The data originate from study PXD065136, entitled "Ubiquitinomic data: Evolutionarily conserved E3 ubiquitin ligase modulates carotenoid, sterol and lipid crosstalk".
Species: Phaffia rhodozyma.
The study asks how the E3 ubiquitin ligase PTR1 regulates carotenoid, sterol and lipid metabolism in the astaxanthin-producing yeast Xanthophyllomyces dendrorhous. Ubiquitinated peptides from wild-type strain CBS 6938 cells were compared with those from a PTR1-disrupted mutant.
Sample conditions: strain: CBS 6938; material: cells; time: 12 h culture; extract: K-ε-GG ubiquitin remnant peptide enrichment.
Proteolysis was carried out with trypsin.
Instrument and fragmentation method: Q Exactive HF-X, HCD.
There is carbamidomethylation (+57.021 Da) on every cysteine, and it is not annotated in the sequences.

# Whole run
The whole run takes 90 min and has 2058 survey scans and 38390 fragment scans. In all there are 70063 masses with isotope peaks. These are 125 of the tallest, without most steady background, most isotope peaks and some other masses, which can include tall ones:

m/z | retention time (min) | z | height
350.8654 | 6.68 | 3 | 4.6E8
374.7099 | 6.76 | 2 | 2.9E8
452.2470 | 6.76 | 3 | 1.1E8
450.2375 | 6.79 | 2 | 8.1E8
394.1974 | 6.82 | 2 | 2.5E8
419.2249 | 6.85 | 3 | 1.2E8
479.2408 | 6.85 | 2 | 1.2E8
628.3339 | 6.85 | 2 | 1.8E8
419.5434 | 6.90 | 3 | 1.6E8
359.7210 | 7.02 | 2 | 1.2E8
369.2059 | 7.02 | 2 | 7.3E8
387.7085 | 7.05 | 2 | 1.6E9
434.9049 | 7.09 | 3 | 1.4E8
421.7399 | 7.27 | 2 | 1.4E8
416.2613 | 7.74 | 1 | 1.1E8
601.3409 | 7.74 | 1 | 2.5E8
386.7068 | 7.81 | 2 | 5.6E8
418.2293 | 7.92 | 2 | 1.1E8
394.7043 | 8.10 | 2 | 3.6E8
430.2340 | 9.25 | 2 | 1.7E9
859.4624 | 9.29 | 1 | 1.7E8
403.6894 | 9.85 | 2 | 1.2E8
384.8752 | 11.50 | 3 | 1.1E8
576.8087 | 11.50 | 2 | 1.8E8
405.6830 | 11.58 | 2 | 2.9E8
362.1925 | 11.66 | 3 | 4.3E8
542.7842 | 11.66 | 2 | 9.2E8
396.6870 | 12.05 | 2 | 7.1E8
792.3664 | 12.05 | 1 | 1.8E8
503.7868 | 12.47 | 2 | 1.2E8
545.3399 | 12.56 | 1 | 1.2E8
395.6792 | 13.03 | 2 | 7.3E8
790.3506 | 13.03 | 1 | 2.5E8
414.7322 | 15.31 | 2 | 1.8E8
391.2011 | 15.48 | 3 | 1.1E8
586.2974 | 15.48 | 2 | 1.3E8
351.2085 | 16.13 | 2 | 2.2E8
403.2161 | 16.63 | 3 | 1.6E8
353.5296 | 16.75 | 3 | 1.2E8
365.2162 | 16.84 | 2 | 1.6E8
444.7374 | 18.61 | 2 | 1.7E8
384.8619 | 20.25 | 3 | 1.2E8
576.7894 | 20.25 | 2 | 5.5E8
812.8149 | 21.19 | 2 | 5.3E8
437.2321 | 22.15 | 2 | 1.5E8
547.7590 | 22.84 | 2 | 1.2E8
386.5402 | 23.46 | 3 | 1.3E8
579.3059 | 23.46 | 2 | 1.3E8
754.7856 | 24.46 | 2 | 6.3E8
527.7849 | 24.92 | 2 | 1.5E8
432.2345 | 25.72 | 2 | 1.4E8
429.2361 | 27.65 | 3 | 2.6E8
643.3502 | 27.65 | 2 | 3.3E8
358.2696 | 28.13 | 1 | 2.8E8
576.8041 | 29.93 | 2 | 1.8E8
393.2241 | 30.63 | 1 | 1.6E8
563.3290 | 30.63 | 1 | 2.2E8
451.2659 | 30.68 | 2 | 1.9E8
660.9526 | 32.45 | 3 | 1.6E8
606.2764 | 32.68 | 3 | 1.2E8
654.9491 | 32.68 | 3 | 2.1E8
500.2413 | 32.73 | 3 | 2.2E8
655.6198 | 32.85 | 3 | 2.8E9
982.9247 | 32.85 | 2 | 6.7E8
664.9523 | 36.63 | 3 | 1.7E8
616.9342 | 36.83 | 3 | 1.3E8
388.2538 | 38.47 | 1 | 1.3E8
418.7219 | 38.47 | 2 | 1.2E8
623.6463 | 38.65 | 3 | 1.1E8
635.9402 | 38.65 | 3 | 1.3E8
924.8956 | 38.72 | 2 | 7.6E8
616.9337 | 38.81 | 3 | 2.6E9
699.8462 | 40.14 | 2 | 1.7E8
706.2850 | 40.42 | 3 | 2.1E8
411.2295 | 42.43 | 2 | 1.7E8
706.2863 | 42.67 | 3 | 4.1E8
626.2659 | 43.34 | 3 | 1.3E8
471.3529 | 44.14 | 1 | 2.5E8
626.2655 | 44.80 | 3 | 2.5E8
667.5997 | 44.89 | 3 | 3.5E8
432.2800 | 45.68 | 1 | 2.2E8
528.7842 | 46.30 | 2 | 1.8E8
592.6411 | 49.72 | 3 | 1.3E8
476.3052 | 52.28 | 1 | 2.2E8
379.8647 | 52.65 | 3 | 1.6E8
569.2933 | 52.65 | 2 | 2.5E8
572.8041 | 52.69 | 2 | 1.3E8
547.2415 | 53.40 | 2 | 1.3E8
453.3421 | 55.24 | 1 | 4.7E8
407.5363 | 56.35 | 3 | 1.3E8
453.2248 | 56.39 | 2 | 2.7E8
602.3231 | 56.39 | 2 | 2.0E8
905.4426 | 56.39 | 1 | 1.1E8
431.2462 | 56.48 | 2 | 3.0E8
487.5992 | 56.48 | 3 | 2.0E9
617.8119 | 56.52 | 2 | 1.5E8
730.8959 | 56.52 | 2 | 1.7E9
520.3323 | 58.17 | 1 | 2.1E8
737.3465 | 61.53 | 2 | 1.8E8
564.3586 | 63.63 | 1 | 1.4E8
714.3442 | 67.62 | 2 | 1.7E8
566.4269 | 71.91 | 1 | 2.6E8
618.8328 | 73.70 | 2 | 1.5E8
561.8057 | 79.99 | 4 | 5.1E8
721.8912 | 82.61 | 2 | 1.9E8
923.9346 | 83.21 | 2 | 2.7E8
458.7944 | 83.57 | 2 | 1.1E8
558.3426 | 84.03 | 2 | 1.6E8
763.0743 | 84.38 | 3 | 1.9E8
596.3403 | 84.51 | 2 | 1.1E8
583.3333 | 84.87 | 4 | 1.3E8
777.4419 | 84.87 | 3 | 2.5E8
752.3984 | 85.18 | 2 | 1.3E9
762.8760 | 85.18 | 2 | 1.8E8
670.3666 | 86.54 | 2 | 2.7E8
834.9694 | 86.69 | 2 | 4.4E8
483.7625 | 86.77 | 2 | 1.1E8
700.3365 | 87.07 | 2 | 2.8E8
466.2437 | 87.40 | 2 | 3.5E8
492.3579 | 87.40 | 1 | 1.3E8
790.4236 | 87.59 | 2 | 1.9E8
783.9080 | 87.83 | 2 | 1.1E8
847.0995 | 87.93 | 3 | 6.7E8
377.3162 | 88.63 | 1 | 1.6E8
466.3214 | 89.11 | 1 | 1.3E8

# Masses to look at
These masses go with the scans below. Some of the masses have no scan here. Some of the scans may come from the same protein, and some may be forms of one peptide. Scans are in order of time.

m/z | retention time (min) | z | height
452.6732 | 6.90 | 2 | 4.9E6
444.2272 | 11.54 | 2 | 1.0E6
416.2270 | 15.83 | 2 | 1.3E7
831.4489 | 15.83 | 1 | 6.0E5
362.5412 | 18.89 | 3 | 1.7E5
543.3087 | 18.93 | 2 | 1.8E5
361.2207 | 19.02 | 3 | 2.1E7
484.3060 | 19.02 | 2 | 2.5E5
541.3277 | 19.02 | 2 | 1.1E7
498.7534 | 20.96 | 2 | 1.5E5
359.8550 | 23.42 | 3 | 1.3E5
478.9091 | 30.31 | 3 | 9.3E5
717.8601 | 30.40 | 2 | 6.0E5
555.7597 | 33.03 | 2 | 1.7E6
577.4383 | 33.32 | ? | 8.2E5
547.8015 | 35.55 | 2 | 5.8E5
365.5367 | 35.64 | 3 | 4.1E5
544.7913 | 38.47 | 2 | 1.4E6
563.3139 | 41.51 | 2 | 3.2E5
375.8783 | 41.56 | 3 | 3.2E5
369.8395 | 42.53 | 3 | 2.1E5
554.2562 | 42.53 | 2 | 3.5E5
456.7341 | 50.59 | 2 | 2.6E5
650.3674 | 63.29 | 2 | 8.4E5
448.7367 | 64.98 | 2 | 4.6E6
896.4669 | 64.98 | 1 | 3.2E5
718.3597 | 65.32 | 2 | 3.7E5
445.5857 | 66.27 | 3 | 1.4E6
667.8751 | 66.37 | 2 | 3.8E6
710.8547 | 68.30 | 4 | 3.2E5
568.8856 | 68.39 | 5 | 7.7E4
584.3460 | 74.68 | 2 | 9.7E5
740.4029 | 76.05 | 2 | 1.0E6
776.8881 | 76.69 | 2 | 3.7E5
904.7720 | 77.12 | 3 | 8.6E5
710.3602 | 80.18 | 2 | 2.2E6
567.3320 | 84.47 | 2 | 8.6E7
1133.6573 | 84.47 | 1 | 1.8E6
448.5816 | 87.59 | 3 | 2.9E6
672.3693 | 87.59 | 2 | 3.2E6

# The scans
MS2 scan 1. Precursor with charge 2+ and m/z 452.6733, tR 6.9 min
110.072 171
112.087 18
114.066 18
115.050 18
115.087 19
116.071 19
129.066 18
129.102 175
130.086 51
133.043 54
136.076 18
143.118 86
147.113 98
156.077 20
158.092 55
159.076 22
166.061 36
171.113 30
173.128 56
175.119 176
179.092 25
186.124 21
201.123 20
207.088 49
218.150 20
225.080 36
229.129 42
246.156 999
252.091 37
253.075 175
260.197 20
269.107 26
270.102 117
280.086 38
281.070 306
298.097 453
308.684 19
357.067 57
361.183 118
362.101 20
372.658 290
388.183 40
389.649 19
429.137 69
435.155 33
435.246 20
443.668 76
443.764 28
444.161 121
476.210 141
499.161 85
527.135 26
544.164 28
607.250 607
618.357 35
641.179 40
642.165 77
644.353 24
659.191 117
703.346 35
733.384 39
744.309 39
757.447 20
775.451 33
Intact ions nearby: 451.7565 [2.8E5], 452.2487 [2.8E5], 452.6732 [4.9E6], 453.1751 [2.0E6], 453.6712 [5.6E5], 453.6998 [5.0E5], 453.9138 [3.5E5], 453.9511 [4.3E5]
Peptide candidates:
#1 CHMDDAR	99%
From: homocitrate synthase (A0A0F7SHU4, Phaffia rhodozyma)
Identified fragments:
imm. H 110.072
imm. R-NH3 112.087
a(1) 133.043
y(1)-NH3 158.092
y(1) 175.119
y(2)-NH3 229.129
y(2) 246.156
int. HM 269.107
a(2) 270.102
b(2)-H2O 280.086
b(2) 298.097
y(3) 361.183
int. MDD 362.101
y(6)++ 372.658
b(3) 429.137
precursor-H2O++ 443.668
precursor-NH3++ 444.161
y(4) 476.210
int. HMDD 499.161
b(4) 544.164
y(5) 607.250
b(5)-H2O 641.179
b(5) 659.191
y(6) 744.309

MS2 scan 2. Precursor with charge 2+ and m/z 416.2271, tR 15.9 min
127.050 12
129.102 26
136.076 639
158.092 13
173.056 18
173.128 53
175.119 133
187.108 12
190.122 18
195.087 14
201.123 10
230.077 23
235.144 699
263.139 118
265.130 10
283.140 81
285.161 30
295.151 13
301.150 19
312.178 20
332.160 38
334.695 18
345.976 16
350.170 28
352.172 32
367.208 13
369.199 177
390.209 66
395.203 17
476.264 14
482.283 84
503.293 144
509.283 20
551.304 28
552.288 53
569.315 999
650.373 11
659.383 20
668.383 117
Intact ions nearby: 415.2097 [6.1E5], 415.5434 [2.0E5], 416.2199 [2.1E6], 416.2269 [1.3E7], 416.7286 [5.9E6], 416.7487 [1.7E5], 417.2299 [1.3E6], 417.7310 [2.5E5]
Peptide candidates:
#1 YVSIGHR	98%
From: homocitrate synthase (A0A0F7SHU4, Phaffia rhodozyma)
Identified fragments:
imm. Y 136.076
y(1)-NH3 158.092
int. SI-CO 173.128
y(1) 175.119
int. VS 187.108
int. GH 195.087
int. SI 201.123
a(2) 235.144
b(2) 263.139
y(5)++ 285.161
y(2)-NH3 295.151
y(2) 312.178
b(3)-H2O 332.160
y(6)++ 334.695
b(3) 350.170
y(3)-NH3 352.172
y(3) 369.199
int. SIGH 395.203
y(4) 482.283
y(5)-H2O 551.304
y(5)-NH3 552.288
y(5) 569.315
y(6)-H2O 650.373
y(6) 668.383

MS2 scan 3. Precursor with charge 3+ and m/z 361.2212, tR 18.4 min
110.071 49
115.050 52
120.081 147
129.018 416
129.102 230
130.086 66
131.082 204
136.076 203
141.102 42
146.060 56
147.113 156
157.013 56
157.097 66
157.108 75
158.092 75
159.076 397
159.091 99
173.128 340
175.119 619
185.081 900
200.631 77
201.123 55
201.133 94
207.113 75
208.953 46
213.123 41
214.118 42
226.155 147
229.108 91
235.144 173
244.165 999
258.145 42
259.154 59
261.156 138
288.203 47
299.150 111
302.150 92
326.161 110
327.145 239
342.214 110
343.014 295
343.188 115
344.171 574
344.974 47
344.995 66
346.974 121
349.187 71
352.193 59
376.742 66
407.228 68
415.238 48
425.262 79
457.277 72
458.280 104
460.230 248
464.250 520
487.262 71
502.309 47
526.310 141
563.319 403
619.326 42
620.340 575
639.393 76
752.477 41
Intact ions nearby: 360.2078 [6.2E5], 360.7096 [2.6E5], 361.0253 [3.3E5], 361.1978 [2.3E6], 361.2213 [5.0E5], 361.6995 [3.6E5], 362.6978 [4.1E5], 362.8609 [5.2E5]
Peptide candidates:
#1 SK(gg)ILTHIR	90%
From: homocitrate synthase (A0A0F7SHU4, Phaffia rhodozyma)
Identified fragments:
imm. H 110.071
y(1)-H2O 157.108
y(1)-NH3 158.092
y(1) 175.119
y(2) 288.203
y(6)++ 376.742
y(3) 425.262
y(4) 526.310
y(5) 639.393
y(6) 752.477

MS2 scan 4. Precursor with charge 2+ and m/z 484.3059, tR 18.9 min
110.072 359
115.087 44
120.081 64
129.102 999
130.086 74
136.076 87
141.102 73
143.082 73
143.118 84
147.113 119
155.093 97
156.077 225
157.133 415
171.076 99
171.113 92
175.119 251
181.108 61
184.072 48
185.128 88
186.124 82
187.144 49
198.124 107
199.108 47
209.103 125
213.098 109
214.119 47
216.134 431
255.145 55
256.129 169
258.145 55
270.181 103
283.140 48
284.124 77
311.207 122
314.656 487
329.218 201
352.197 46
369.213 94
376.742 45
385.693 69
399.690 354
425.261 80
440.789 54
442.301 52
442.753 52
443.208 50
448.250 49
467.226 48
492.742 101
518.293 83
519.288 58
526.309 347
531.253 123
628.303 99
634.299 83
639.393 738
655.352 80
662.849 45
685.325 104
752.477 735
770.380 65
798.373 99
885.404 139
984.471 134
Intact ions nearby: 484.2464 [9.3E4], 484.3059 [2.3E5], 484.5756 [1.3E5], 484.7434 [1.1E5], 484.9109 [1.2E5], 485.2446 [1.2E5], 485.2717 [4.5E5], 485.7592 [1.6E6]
Compared with scan 3, this peptide measures about 114.04 Da lighter. The peaks in common include scan 3's y(1), y(3), y(4), y(5), y(6) and y(6)++.
Peptide candidates:
#1 SKILTHIR	99%
From: homocitrate synthase (A0A0F7SHU4, Phaffia rhodozyma)
Identified fragments:
imm. H 110.072
y(1) 175.119
b(2)-H2O 198.124
b(2)-NH3 199.108
b(2) 216.134
y(4)-NH3++ 255.145
b(3)-H2O 311.207
b(3) 329.218
int. LTH 352.197
y(6)++ 376.742
y(3) 425.261
y(7)++ 440.789
b(4) 442.301
y(4) 526.309
y(5) 639.393
y(6) 752.477

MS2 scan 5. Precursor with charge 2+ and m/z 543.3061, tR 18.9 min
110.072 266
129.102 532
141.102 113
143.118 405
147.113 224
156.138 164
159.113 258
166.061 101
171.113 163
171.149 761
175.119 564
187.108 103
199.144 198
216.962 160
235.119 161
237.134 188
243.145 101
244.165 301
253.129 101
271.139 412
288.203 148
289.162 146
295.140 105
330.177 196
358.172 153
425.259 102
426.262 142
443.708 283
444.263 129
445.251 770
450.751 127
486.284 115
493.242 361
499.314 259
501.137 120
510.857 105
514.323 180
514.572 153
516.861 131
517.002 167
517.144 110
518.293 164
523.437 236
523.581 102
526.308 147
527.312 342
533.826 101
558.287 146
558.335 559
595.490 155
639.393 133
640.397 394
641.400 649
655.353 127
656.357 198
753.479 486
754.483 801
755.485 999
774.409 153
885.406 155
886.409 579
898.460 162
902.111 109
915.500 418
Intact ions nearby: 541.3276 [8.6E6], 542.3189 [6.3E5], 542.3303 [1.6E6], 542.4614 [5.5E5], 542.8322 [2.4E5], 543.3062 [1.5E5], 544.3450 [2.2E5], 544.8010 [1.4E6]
Peptide candidates:
#1 AVDK(gg)IGVNR	99%
From: homocitrate synthase (A0A0F7SHU4, Phaffia rhodozyma)
Identified fragments:
a(2) 143.118
b(2) 171.113
y(1) 175.119
y(2) 289.162
y(4) 445.251
y(5) 558.335
y(7) 915.500

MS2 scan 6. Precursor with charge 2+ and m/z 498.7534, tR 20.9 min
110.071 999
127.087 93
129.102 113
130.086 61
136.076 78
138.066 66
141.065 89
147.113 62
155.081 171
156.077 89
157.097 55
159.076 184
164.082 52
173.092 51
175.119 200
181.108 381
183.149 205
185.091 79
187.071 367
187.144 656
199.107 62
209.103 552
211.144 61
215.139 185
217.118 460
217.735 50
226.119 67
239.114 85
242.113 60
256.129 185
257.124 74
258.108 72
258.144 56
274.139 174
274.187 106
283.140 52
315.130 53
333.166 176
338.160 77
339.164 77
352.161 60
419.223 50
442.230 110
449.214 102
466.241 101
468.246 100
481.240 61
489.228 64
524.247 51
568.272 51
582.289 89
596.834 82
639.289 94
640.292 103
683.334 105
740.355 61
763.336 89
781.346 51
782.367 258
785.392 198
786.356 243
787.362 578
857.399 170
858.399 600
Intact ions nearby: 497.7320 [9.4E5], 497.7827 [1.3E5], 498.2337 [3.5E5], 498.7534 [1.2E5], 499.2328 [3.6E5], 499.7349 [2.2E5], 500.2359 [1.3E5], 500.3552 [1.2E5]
Peptide candidates:
#1 TLAEYGSQK	99%
From: DNA polymerase epsilon catalytic subunit (A0A0F7SGV6, Phaffia rhodozyma)
Identified fragments:
y(1)-H2O 129.102
y(1)-NH3 130.086
imm. Y 136.076
y(1) 147.113
a(2) 187.144
b(2) 215.139
y(2)-NH3 258.144
y(4) 419.223
y(5) 582.289
y(7) 782.367

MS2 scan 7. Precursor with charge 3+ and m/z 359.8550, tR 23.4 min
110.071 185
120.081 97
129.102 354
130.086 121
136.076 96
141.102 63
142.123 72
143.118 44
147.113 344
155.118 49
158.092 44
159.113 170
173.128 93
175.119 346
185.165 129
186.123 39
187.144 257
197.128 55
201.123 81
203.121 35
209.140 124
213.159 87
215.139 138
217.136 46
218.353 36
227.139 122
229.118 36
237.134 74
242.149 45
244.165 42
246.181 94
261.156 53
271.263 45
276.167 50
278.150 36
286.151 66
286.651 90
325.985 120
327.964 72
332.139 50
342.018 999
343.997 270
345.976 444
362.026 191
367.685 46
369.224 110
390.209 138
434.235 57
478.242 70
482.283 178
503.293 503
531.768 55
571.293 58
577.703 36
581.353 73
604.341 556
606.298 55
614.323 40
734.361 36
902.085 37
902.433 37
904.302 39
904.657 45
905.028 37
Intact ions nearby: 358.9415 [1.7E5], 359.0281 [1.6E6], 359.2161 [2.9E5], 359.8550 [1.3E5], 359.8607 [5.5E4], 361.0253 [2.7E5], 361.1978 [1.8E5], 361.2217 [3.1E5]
Peptide candidates:
#1 VMIYHGTTR	75%
From: Dna repair protein rad16 (A0A0F7SLK6, Phaffia rhodozyma), if the peptide is right
Identified fragments:
imm. H 110.071
imm. Y 136.076
y(1)-NH3 158.092
y(1) 175.119
a(2) 203.121
y(2) 276.167
y(5)++ 286.151
y(6)++ 367.685
y(4) 434.235
y(5) 571.293
y(6) 734.361

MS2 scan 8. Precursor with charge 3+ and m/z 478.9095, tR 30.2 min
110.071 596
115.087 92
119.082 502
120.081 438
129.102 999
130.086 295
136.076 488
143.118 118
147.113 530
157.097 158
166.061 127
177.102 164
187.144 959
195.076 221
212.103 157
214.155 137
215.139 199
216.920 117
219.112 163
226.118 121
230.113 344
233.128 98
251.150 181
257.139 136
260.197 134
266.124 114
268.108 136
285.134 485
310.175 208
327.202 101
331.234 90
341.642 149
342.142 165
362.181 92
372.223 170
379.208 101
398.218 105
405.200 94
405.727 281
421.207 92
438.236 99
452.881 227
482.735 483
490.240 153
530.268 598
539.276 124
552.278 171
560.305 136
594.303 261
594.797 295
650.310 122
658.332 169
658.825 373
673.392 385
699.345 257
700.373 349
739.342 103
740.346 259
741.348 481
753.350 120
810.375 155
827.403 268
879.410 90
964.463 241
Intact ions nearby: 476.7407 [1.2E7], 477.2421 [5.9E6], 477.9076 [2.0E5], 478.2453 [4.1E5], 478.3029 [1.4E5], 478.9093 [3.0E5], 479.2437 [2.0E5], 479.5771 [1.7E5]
Peptide candidates:
#1 TQQIHQFNQYK	99%
From: Uncharacterized conserved protein (A0A0F7SVE9, Phaffia rhodozyma)
Identified fragments:
imm. H 110.071
imm. F 120.081
y(1)-H2O 129.102
y(1)-NH3 130.086
imm. Y 136.076
y(1) 147.113
b(2)-H2O 212.103
b(2) 230.113
y(2) 310.175
int. QIH 379.208
y(3)-NH3 421.207
y(3) 438.236
y(7)++ 482.735
b(8)-H2O++ 490.240
y(8)++ 539.276
y(4) 552.278
y(9)-NH3++ 594.797
y(10)-NH3++ 658.825
y(5) 699.345
y(6)-NH3 810.375
y(6) 827.403
y(7) 964.463

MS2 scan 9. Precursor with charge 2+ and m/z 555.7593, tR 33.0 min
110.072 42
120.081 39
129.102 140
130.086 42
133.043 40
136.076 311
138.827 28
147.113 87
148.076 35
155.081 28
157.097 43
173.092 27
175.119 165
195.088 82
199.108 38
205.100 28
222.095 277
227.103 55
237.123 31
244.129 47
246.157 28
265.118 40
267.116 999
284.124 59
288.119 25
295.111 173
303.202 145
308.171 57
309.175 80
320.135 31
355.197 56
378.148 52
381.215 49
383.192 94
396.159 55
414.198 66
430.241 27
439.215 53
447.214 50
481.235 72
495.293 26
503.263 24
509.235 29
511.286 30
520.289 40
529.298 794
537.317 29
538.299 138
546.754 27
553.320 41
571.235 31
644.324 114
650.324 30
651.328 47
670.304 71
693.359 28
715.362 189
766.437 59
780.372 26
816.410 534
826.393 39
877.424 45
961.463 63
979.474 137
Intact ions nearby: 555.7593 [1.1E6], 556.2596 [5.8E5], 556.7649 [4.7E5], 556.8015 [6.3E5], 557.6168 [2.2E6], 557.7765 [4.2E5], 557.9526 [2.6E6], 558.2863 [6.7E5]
Peptide candidates:
#1 MYTADPEGVK	99%
From: homocitrate synthase (A0A0F7SHU4, Phaffia rhodozyma)
Identified fragments:
y(1)-H2O 129.102
y(1)-NH3 130.086
imm. Y 136.076
y(1) 147.113
int. TA-H2O 155.081
int. GV 157.097
int. TA 173.092
int. PE-CO 199.108
int. PE 227.103
int. YT-CO 237.123
int. YT 265.118
a(2) 267.116
int. ADP 284.124
int. TAD 288.119
b(2) 295.111
y(3) 303.202
b(3)-H2O 378.148
int. PEGV 383.192
b(3) 396.159
y(9)-H2O++ 481.235
y(5)-H2O 511.286
y(5) 529.298
precursor-H2O++ 546.754
y(6) 644.324
y(7) 715.362
y(8) 816.410
y(9)-H2O 961.463
y(9) 979.474

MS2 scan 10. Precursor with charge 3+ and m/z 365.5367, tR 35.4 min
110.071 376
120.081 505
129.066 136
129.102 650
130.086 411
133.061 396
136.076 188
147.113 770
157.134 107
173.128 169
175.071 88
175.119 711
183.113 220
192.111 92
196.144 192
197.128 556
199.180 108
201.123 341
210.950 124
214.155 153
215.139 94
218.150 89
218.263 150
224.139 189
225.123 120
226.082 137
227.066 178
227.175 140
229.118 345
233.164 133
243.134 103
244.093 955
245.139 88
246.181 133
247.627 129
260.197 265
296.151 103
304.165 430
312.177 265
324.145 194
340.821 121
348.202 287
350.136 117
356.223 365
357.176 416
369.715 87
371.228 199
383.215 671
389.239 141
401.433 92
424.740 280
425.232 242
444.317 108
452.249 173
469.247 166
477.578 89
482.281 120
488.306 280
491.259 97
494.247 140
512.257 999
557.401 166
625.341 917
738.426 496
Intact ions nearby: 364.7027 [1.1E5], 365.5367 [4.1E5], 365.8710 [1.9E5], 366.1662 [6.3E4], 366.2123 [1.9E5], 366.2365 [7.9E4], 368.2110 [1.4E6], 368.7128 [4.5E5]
Peptide candidates:
#1 LDQLLEAHR	99%
From: homocitrate synthase (A0A0F7SHU4, Phaffia rhodozyma)
Identified fragments:
imm. H 110.071
y(1) 175.119
y(3)++ 192.111
int. LL-CO 199.180
a(2) 201.123
int. LE-CO 215.139
int. LE-H2O 225.123
int. LL 227.175
b(2) 229.118
int. LE 243.134
int. DQ 244.093
y(4)-H2O++ 247.627
y(5)-H2O++ 304.165
y(2) 312.177
b(3) 357.176
y(6)++ 369.715
y(3) 383.215
y(7)-H2O++ 424.740
y(7)-NH3++ 425.232
b(4)-H2O 452.249
y(8)++ 491.259
y(4)-H2O 494.247
y(4) 512.257
y(5) 625.341
y(6) 738.426

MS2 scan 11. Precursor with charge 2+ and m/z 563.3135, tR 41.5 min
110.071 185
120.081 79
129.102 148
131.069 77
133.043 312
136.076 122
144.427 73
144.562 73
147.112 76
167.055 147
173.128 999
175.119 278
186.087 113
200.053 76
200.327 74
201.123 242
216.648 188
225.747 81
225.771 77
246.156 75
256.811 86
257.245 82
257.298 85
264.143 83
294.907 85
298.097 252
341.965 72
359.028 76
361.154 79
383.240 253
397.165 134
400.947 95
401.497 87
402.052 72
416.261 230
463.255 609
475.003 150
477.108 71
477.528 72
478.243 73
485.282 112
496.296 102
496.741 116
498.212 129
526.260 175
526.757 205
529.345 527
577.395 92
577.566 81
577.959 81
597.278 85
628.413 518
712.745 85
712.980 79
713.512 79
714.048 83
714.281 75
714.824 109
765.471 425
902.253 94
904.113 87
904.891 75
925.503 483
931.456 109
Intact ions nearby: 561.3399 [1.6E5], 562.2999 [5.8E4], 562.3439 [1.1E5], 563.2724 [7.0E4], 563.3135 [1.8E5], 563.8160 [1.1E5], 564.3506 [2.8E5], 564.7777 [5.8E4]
Peptide candidates:
#1 TVCHVLGLAR	99%
From: DNA polymerase epsilon catalytic subunit (A0A0F7SGV6, Phaffia rhodozyma)
Identified fragments:
imm. H 110.071
imm. C(cam) 133.043
a(2) 173.128
y(1) 175.119
b(2) 201.123
y(2) 246.156
int. CH 298.097
b(3) 361.154
y(7)++ 383.240
int. VCH 397.165
y(4) 416.261
y(8)++ 463.255
b(4) 498.212
y(5) 529.345
b(5) 597.278
y(6) 628.413
y(7) 765.471
y(8) 925.503

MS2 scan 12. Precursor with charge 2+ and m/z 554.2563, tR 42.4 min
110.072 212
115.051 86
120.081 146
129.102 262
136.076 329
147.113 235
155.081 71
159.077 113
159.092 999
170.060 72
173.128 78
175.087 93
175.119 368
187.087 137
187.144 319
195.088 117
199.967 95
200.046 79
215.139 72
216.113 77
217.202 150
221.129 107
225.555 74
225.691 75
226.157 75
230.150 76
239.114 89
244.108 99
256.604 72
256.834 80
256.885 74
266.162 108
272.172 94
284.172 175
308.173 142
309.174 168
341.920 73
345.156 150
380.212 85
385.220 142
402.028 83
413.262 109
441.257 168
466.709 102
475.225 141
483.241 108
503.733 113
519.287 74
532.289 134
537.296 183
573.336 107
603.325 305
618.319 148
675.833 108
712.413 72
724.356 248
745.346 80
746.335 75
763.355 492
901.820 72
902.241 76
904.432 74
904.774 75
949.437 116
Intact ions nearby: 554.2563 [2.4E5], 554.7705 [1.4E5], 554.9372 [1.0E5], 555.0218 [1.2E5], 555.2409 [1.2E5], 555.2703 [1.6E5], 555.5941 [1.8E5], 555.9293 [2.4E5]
Peptide candidates:
#1 TGWCAFTHK	99%
From: homocitrate synthase (A0A0F7SHU4, Phaffia rhodozyma)
Identified fragments:
imm. H 110.072
imm. F 120.081
y(1)-H2O 129.102
y(1) 147.113
b(2) 159.077
imm. W 159.092
y(2)-H2O 266.162
y(2) 284.172
b(3) 345.156
y(3) 385.220
y(7)-NH3++ 466.709
y(7)++ 475.225
y(8)++ 503.733
y(4) 532.289
y(5) 603.325
y(6)-H2O 745.346
y(6)-NH3 746.335
y(6) 763.355
y(7) 949.437

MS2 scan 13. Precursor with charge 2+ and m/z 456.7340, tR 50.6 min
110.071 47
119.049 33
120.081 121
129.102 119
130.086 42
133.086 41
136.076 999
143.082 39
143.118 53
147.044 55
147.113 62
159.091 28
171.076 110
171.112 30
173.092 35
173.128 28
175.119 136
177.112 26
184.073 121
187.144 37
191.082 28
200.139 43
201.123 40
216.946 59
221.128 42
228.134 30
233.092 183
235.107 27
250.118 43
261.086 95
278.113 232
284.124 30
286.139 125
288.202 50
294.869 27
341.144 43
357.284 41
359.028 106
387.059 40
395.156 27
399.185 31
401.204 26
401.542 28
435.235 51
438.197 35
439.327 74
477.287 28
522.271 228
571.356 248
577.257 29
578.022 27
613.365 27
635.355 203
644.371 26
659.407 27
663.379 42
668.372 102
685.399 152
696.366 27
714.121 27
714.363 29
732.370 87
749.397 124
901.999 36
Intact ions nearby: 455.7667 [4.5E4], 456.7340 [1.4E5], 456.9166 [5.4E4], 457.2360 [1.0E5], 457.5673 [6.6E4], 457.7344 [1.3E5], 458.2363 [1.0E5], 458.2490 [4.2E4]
Peptide candidates:
#1 YNLSM(ox)LR	99%
From: homocitrate synthase (A0A0F7SHU4, Phaffia rhodozyma)
Identified fragments:
imm. Y 136.076
int. LS-CO 173.128
y(1) 175.119
int. NL-CO 200.139
int. LS 201.123
int. NL 228.134
a(2) 250.118
b(2)-NH3 261.086
b(2) 278.113
y(2) 288.202
y(3) 435.235
y(4) 522.271
y(5)-CH4SO 571.356
y(5) 635.355
y(6)-CH4SO 685.399
y(6)-NH3 732.370
y(6) 749.397

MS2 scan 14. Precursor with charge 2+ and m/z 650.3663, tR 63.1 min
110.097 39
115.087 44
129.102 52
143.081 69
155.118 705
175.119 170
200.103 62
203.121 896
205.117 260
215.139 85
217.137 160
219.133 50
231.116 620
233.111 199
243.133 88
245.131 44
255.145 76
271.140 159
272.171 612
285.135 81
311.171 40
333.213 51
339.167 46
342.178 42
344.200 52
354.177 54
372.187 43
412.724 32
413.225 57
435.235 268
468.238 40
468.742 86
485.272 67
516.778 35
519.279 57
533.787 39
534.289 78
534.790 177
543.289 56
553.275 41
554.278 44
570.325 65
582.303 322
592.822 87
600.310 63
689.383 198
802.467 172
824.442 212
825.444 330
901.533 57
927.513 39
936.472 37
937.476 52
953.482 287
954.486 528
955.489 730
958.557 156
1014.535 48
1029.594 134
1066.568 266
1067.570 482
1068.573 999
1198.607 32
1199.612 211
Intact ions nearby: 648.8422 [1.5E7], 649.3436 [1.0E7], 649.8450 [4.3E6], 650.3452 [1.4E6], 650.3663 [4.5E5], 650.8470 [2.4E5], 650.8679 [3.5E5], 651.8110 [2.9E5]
Peptide candidates:
#1 AAQAGVLGLGESVK	90%
From: homocitrate synthase (A0A0F7SHU4, Phaffia rhodozyma)
Identified fragments:
a(2) 115.087
y(1)-H2O 129.102
b(2) 143.081
b(3) 271.140
y(3) 333.213
b(4) 342.178
y(5) 519.279
y(12)-H2O++ 570.325
y(7) 689.383
y(8) 802.467
y(9) 901.533
y(10) 958.557
y(11) 1029.594

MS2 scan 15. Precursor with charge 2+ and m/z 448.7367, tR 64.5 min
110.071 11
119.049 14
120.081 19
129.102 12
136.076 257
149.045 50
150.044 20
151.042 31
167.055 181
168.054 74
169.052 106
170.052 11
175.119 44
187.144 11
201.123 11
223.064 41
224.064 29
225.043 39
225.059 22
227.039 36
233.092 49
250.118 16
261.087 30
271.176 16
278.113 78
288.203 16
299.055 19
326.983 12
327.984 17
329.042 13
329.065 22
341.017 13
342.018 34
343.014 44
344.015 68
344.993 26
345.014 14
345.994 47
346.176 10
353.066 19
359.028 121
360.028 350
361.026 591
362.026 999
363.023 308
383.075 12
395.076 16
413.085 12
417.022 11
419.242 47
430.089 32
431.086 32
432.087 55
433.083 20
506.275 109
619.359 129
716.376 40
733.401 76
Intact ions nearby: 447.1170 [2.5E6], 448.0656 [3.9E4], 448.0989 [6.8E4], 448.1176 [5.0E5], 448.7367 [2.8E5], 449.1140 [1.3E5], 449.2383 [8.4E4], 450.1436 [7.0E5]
Compared with scan 13, this peptide measures about 15.99 Da lighter. The peaks in common include scan 13's b(2), y(1) and y(2). Moved by the same mass: that scan's y(3) to 419.242, y(4) to 506.275, y(5) to 619.359, y(6) to 733.401.
Peptide candidates:
#1 YNLSMLR	99%
From: homocitrate synthase (A0A0F7SHU4, Phaffia rhodozyma)
Identified fragments:
imm. Y 136.076
y(1) 175.119
a(2) 250.118
b(2)-NH3 261.087
y(2)-NH3 271.176
b(2) 278.113
y(2) 288.203
y(3) 419.242
y(4) 506.275
y(5) 619.359
y(6)-NH3 716.376
y(6) 733.401

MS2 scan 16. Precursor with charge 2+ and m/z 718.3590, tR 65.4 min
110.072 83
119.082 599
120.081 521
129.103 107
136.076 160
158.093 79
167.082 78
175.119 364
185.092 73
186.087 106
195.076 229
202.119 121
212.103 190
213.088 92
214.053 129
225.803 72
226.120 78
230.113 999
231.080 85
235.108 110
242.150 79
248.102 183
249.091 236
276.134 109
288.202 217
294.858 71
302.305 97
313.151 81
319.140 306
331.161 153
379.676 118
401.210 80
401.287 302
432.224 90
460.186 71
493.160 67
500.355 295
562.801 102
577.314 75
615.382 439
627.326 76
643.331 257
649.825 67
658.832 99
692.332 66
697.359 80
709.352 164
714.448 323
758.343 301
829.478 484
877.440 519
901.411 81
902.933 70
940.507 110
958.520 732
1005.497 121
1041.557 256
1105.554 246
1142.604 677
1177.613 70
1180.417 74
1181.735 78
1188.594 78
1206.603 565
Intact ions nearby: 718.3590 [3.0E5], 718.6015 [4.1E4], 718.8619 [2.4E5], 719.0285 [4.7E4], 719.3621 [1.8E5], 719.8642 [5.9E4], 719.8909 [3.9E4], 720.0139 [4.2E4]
Peptide candidates:
#1 TQTM(ox)EDVDVILR	99%
From: homocitrate synthase (A0A0F7SHU4, Phaffia rhodozyma)
Identified fragments:
y(1)-NH3 158.093
y(1) 175.119
a(2) 202.119
b(2)-H2O 212.103
b(2)-NH3 213.088
b(2) 230.113
int. TM(ox)-H2O 231.080
int. TM(ox) 249.091
y(2) 288.202
b(3)-H2O 313.151
b(3) 331.161
y(3) 401.287
b(4)-H2O 460.186
int. TM(ox)ED 493.160
y(4) 500.355
y(5) 615.382
y(11)-H2O++ 658.832
precursor-H2O++ 709.352
y(6) 714.448
y(7) 829.478
y(8)-H2O 940.507
y(8) 958.520
y(9)-CH4SO 1041.557
y(9) 1105.554
y(10)-CH4SO 1142.604
y(10)-H2O 1188.594
y(10) 1206.603

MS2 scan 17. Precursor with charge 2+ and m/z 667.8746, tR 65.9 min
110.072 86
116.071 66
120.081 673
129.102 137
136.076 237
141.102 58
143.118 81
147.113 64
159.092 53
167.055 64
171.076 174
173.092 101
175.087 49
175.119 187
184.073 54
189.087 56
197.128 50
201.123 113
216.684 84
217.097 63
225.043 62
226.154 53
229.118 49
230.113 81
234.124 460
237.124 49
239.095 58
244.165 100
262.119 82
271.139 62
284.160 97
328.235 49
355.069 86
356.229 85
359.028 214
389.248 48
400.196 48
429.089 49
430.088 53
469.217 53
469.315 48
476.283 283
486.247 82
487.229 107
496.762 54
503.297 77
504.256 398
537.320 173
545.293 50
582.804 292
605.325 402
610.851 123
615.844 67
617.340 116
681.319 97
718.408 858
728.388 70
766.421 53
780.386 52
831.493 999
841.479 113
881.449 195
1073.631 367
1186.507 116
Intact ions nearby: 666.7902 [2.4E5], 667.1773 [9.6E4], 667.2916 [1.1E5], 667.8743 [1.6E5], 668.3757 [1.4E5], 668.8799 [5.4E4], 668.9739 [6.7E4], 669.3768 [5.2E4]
Peptide candidates:
#1 NFK(gg)IIESTLR	99%
From: homocitrate synthase (A0A0F7SHU4, Phaffia rhodozyma)
Identified fragments:
imm. F 120.081
int. ST-H2O 171.076
y(1) 175.119
int. ST 189.087
a(2) 234.124
b(2) 262.119
int. K(gg)I-CO 328.235
int. K(gg)I 356.229
y(3) 389.248
int. K(gg)II 469.315
y(4) 476.283
b(3)-H2O 486.247
b(3)-NH3 487.229
int. FK(gg)I 503.297
b(3) 504.256
y(8)++ 537.320
y(5) 605.325
y(9)++ 610.851
b(4) 617.340
y(6) 718.408
y(7) 831.493
y(8) 1073.631

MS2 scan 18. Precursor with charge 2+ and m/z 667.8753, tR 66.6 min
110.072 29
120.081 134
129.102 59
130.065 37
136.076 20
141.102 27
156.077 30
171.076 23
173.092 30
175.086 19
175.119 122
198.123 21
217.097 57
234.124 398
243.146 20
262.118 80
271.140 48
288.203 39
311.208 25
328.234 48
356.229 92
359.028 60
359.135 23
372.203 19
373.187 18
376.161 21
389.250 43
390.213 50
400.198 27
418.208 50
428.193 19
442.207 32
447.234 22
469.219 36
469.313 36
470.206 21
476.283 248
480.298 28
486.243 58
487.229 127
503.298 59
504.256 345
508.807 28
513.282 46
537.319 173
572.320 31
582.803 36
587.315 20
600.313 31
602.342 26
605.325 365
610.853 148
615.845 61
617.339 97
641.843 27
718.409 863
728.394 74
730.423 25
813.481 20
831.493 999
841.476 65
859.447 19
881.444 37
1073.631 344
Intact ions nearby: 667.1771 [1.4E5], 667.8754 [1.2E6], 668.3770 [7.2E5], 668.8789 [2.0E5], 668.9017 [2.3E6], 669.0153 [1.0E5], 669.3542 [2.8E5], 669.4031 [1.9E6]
Same precursor as scan 17. The peaks in common include scan 17's y(3), y(4), y(5), y(6), y(7), y(8), y(8)++ and y(9)++.
Peptide candidates:
#1 NFK(gg)IIESTLR	99%
From: homocitrate synthase (A0A0F7SHU4, Phaffia rhodozyma)
Identified fragments:
imm. F 120.081
y(1) 175.119
a(2) 234.124
b(2) 262.118
y(2) 288.203
int. K(gg)I-CO 328.234
int. K(gg)I 356.229
y(3) 389.250
int. FK(gg) 390.213
int. K(gg)II 469.313
y(4) 476.283
b(3)-H2O 486.243
b(3)-NH3 487.229
int. FK(gg)I 503.298
b(3) 504.256
y(8)++ 537.319
y(5)-H2O 587.315
b(4)-NH3 600.313
y(9)-NH3++ 602.342
y(5) 605.325
y(9)++ 610.853
b(4) 617.339
y(6) 718.409
b(5) 730.423
y(7)-H2O 813.481
y(7) 831.493
y(8) 1073.631

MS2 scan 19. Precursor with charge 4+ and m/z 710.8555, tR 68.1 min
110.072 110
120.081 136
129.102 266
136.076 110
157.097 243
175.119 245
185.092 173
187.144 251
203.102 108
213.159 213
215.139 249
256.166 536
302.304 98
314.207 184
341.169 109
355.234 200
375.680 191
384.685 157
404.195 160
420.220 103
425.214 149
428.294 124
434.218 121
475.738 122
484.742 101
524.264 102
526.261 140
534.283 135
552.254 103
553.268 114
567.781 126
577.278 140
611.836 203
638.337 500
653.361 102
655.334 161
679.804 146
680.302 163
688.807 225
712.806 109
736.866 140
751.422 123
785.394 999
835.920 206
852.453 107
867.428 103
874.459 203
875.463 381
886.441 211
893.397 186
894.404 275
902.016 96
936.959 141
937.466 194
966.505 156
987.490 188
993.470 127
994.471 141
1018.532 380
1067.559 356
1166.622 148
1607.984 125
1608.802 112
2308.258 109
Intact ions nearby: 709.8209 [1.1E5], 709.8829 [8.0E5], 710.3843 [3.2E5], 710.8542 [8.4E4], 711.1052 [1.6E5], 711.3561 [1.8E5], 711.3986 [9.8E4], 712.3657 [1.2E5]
Peptide candidates:
#1 KDATHAGSVTTTTPYGPHPADFLSNVR	90%
From: homocitrate synthase (A0A0F7SHU4, Phaffia rhodozyma)
Identified fragments:
imm. H 110.072
imm. F 120.081
imm. Y 136.076
y(1) 175.119
b(7)++ 341.169
b(8)-H2O++ 375.680
b(8)++ 384.685
b(9)-H2O++ 425.214
b(9)++ 434.218
b(10)-H2O++ 475.738
b(10)++ 484.742
b(11)-H2O++ 526.261
int. PYGPH 552.254
b(5) 553.268
b(12)-NH3++ 577.278
y(12)++ 655.334
y(13)++ 736.866
y(14)++ 785.394
y(15)++ 835.920
b(9) 867.428
y(16)++ 886.441
y(17)++ 936.959
y(17)++ isotope 937.466
y(18)++ 987.490
y(9) 1018.532

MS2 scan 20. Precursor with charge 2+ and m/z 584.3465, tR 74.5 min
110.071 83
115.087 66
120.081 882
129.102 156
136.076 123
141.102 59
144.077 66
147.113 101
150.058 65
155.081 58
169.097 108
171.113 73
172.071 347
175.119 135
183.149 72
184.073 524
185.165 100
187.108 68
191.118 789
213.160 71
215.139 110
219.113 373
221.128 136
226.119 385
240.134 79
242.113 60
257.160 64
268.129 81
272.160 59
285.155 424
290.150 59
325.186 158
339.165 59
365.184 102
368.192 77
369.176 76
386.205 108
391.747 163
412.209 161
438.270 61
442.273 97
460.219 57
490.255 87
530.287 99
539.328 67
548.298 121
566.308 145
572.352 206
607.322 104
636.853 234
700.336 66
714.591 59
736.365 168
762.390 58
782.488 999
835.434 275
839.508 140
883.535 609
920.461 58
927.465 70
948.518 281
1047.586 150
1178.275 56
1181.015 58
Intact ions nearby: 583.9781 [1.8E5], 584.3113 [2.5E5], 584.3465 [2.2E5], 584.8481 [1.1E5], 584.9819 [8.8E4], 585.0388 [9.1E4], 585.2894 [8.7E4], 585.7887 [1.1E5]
Peptide candidates:
#1 NGITPLGGLVAR	90%
From: homocitrate synthase (A0A0F7SHU4, Phaffia rhodozyma)
Identified fragments:
a(2) 144.077
b(2) 172.071
y(1) 175.119
a(3) 257.160
b(3)-NH3 268.129
int. GIT 272.160
b(3) 285.155
int. PLGG 325.186
b(4)-H2O 368.192
b(4)-NH3 369.176
b(4) 386.205
y(8)++ 391.747
int. PLGGL 438.270
y(9)++ 442.273
y(6) 572.352
y(8) 782.488
y(9) 883.535

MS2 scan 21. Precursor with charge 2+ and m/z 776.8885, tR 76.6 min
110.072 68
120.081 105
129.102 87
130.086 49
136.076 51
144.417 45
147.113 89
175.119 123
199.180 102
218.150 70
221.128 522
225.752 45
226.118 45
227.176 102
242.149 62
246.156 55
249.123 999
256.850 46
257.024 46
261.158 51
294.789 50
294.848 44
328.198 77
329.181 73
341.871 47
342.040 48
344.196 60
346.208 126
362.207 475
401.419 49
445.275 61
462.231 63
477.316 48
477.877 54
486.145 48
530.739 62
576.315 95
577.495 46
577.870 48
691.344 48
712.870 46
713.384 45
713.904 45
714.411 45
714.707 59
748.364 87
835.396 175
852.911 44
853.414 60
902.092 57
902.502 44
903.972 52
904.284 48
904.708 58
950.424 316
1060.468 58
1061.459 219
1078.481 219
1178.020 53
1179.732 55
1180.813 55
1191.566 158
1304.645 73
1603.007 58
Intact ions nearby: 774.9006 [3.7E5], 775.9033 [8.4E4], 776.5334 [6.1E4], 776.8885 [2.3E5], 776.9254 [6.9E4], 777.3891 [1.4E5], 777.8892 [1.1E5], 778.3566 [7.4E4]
Peptide candidates:
#1 TFLLQDSGDMVQAK	99%
From: Uncharacterized conserved protein (A0A0F7SVE9, Phaffia rhodozyma)
Identified fragments:
imm. F 120.081
y(1)-H2O 129.102
y(1)-NH3 130.086
y(1) 147.113
int. LL-CO 199.180
y(2) 218.150
a(2) 221.128
int. LL 227.176
int. LQ 242.149
b(2) 249.123
int. FL 261.158
y(3)-H2O 328.198
y(3)-NH3 329.181
b(3)-H2O 344.196
y(3) 346.208
b(3) 362.207
y(4) 445.275
y(10)-H2O++ 530.739
y(5) 576.315
y(6) 691.344
y(7) 748.364
y(8) 835.396
y(9) 950.424
y(10)-H2O 1060.468
y(10)-NH3 1061.459
y(10) 1078.481
y(11) 1191.566
y(12) 1304.645

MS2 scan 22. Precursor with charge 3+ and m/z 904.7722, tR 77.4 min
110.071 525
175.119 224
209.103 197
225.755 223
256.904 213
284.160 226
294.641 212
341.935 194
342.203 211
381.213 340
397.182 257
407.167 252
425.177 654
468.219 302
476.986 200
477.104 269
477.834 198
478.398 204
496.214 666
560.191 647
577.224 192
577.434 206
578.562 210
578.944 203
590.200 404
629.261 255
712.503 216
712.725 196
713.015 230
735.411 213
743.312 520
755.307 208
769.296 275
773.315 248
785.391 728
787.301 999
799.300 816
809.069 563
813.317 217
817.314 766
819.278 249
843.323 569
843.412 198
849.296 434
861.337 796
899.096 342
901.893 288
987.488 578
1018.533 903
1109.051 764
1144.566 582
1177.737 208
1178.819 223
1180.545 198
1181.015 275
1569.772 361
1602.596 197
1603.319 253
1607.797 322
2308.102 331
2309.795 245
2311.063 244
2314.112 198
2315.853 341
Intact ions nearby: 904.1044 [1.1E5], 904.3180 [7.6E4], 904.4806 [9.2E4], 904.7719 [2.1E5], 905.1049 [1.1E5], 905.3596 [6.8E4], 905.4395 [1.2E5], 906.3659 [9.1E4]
Relative to scan 19, this peptide measures about 128.10 Da lighter. Recurring here: scan 19's y(1), y(9), y(14)++ and y(18)++. Moved by the same mass: scan 19's b(5) to 425.177 (b(4) here).
Peptide candidates:
#1 DATHAGSVTTTTPYGPHPADFLSNVR	90%
From: homocitrate synthase (A0A0F7SHU4, Phaffia rhodozyma)
Identified fragments:
imm. H 110.071
y(1) 175.119
a(4) 397.182
b(4)-H2O 407.167
b(4) 425.177
a(5) 468.219
b(5) 496.214
y(6) 735.411
y(14)++ 785.391
y(23)+++ 809.069
precursor-NH3+++ 899.096
y(18)++ 987.488
y(9) 1018.533
y(21)++ 1109.051
y(22)++ 1144.566
y(14) 1569.772

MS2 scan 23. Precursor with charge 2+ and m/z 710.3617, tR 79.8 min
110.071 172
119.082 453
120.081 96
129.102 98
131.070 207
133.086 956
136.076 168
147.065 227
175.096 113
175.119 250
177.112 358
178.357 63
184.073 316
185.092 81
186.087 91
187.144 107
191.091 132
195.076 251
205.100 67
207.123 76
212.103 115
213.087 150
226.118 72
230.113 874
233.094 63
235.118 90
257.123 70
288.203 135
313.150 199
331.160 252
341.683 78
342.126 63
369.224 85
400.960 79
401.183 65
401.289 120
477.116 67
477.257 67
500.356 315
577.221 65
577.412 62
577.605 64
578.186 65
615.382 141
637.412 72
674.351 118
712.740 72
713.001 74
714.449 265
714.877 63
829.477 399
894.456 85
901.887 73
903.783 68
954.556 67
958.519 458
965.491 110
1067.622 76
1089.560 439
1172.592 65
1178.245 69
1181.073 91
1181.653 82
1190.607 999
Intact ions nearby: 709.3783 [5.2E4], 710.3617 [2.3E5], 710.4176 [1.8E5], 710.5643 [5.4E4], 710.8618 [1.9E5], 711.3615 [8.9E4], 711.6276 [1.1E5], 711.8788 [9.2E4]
Relative to scan 16, the neutral mass is about 15.99 Da lighter. The peaks in common include that scan's y(1), y(2), y(3), y(4), y(5), y(6), y(7) and y(8). Shifted by that mass: scan 16's y(9) to 1089.560, y(10) to 1190.607.
Peptide candidates:
#1 TQTMEDVDVILR	99%
From: homocitrate synthase (A0A0F7SHU4, Phaffia rhodozyma)
Identified fragments:
y(1) 175.119
int. TM-CO 205.100
b(2)-H2O 212.103
b(2)-NH3 213.087
b(2) 230.113
int. TM 233.094
y(2) 288.203
b(3)-H2O 313.150
b(3) 331.160
y(3) 401.289
y(4) 500.356
y(5) 615.382
y(6) 714.449
y(7) 829.477
y(8) 958.519
y(9) 1089.560
y(10)-H2O 1172.592
y(10) 1190.607

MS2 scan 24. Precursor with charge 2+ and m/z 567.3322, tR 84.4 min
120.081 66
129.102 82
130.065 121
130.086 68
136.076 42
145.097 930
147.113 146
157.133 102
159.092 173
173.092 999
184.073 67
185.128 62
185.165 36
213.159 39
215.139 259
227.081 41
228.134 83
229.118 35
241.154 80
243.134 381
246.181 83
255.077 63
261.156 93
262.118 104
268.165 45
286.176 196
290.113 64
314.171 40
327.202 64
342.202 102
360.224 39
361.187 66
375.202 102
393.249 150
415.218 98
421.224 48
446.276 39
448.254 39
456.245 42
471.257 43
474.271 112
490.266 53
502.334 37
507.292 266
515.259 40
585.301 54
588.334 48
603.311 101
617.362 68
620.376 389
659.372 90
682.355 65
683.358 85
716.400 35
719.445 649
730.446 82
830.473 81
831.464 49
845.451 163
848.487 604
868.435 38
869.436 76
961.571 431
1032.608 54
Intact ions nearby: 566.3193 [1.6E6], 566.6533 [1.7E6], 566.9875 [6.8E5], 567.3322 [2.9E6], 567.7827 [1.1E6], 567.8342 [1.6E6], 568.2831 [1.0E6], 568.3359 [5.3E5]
Peptide candidates:
#1 TALEVINFVK	99%
From: homocitrate synthase (A0A0F7SHU4, Phaffia rhodozyma)
Identified fragments:
imm. F 120.081
y(1)-H2O 129.102
y(1)-NH3 130.086
a(2) 145.097
y(1) 147.113
int. AL-CO 157.133
b(2) 173.092
int. AL 185.128
int. VI-CO 185.165
int. VI 213.159
int. LE-CO 215.139
int. IN 228.134
int. EV 229.118
int. LE 243.134
y(2) 246.181
int. NF 262.118
b(3)-H2O 268.165
b(3) 286.176
int. ALE 314.171
int. VIN 327.202
int. LEV 342.202
y(6)++ 360.224
int. NFV 361.187
int. INF 375.202
y(3) 393.249
b(4) 415.218
int. EVIN 456.245
int. VINF 474.271
y(4)-NH3 490.266
y(4) 507.292
y(5) 620.376
y(6) 719.445
y(7)-H2O 830.473
y(7)-NH3 831.464
y(7) 848.487
y(8) 961.571
y(9) 1032.608

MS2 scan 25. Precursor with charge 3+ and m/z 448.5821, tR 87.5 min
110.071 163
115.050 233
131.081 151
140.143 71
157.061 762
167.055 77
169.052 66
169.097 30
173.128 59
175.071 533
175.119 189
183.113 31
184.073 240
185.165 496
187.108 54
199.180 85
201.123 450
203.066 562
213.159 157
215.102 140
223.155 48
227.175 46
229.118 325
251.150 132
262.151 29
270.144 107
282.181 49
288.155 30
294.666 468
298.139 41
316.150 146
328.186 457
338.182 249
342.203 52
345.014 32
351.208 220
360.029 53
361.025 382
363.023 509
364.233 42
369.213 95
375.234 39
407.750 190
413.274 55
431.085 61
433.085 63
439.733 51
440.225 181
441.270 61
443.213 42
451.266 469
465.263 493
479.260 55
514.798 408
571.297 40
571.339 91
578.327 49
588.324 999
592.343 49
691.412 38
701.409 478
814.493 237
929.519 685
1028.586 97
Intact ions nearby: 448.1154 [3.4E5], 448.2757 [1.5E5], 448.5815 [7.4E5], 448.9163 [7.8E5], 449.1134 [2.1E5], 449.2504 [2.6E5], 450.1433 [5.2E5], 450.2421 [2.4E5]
Peptide candidates:
#1 SDLVDLLHLYR	99%
From: homocitrate synthase (A0A0F7SHU4, Phaffia rhodozyma)
Identified fragments:
imm. H 110.071
a(2) 175.071
y(1) 175.119
int. LV-CO 185.165
int. VD-CO 187.108
int. LL-CO 199.180
int. DL-CO 201.123
b(2) 203.066
int. LV 213.159
int. VD 215.102
int. LH-CO 223.155
int. LL 227.175
int. DL 229.118
int. LH 251.150
a(3) 288.155
y(4)++ 294.666
b(3)-H2O 298.139
b(3) 316.150
int. DLV 328.186
y(2) 338.182
int. DLL 342.203
y(5)++ 351.208
int. LLH 364.233
y(6)++ 407.750
int. LVDL 441.270
int. DLVD 443.213
y(3) 451.266
y(7)++ 465.263
int. DLLH 479.260
y(8)++ 514.798
y(4)-NH3 571.297
y(9)++ 571.339
y(4) 588.324
y(5) 701.409
y(6) 814.493
y(7) 929.519
y(8) 1028.586

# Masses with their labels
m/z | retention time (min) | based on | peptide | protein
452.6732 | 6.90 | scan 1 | CHMDDAR | homocitrate synthase (A0A0F7SHU4)
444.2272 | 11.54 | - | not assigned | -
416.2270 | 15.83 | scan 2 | YVSIGHR | homocitrate synthase (A0A0F7SHU4)
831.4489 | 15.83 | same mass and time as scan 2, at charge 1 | YVSIGHR | homocitrate synthase (A0A0F7SHU4)
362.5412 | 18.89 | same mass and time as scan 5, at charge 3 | AVDK(gg)IGVNR | homocitrate synthase (A0A0F7SHU4)
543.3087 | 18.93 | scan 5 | AVDK(gg)IGVNR | homocitrate synthase (A0A0F7SHU4)
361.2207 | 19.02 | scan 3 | SK(gg)ILTHIR | homocitrate synthase (A0A0F7SHU4)
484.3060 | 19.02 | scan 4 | SKILTHIR | homocitrate synthase (A0A0F7SHU4)
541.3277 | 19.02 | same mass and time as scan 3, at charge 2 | SK(gg)ILTHIR | homocitrate synthase (A0A0F7SHU4)
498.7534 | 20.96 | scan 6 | TLAEYGSQK | DNA polymerase epsilon catalytic subunit (A0A0F7SGV6)
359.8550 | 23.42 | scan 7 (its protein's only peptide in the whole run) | VMIYHGTTR (uncertain) | Dna repair protein rad16 (A0A0F7SLK6), if the peptide is right (rests on one peptide)
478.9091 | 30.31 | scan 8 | TQQIHQFNQYK | Uncharacterized conserved protein (A0A0F7SVE9)
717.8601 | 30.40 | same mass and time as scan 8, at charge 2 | TQQIHQFNQYK | Uncharacterized conserved protein (A0A0F7SVE9)
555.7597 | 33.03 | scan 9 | MYTADPEGVK | homocitrate synthase (A0A0F7SHU4)
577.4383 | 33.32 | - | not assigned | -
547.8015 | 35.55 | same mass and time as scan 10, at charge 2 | LDQLLEAHR | homocitrate synthase (A0A0F7SHU4)
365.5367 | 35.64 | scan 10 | LDQLLEAHR | homocitrate synthase (A0A0F7SHU4)
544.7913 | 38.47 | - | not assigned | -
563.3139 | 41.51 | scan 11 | TVCHVLGLAR | DNA polymerase epsilon catalytic subunit (A0A0F7SGV6)
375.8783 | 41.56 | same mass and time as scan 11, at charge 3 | TVCHVLGLAR | DNA polymerase epsilon catalytic subunit (A0A0F7SGV6)
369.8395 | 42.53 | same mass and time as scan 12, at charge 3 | TGWCAFTHK | homocitrate synthase (A0A0F7SHU4)
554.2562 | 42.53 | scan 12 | TGWCAFTHK | homocitrate synthase (A0A0F7SHU4)
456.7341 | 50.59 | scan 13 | YNLSM(ox)LR | homocitrate synthase (A0A0F7SHU4)
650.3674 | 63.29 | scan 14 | AAQAGVLGLGESVK | homocitrate synthase (A0A0F7SHU4)
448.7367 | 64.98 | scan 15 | YNLSMLR | homocitrate synthase (A0A0F7SHU4)
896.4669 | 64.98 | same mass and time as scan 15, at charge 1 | YNLSMLR | homocitrate synthase (A0A0F7SHU4)
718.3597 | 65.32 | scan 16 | TQTM(ox)EDVDVILR | homocitrate synthase (A0A0F7SHU4)
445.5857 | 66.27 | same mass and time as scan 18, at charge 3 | NFK(gg)IIESTLR | homocitrate synthase (A0A0F7SHU4)
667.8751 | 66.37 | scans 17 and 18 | NFK(gg)IIESTLR | homocitrate synthase (A0A0F7SHU4)
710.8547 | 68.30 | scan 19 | KDATHAGSVTTTTPYGPHPADFLSNVR | homocitrate synthase (A0A0F7SHU4)
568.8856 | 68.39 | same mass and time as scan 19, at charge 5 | KDATHAGSVTTTTPYGPHPADFLSNVR | homocitrate synthase (A0A0F7SHU4)
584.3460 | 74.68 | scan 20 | NGITPLGGLVAR | homocitrate synthase (A0A0F7SHU4)
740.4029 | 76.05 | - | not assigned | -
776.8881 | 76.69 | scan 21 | TFLLQDSGDMVQAK | Uncharacterized conserved protein (A0A0F7SVE9)
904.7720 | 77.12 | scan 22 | DATHAGSVTTTTPYGPHPADFLSNVR | homocitrate synthase (A0A0F7SHU4)
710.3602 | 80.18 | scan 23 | TQTMEDVDVILR | homocitrate synthase (A0A0F7SHU4)
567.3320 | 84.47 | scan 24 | TALEVINFVK | homocitrate synthase (A0A0F7SHU4)
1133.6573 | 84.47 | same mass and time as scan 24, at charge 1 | TALEVINFVK | homocitrate synthase (A0A0F7SHU4)
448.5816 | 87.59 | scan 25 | SDLVDLLHLYR | homocitrate synthase (A0A0F7SHU4)
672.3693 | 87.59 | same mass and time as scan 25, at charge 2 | SDLVDLLHLYR | homocitrate synthase (A0A0F7SHU4)

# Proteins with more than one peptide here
- Scans 1, 2, 3, 4, 5, 9, 10, 12, 13, 14, 15, 16, 17, 18, 19, 20, 22, 23, 24 and 25: 16 peptides of homocitrate synthase (A0A0F7SHU4, Phaffia rhodozyma). These scans cover residues 46-82, 138-152, 187-196, 212-231, 298-319, 322-328, 349-357, 385-391, 429-440 and 445-467 of its 489 residues.
- Scans 6 and 11: 2 peptides of DNA polymerase epsilon catalytic subunit (A0A0F7SGV6, Phaffia rhodozyma). These scans cover residues 1088-1096 and 2095-2104 of its 2283 residues.
- Scans 8 and 21: 2 peptides of Uncharacterized conserved protein (A0A0F7SVE9, Phaffia rhodozyma). These scans cover residues 769-782 and 870-880 of its 1252 residues.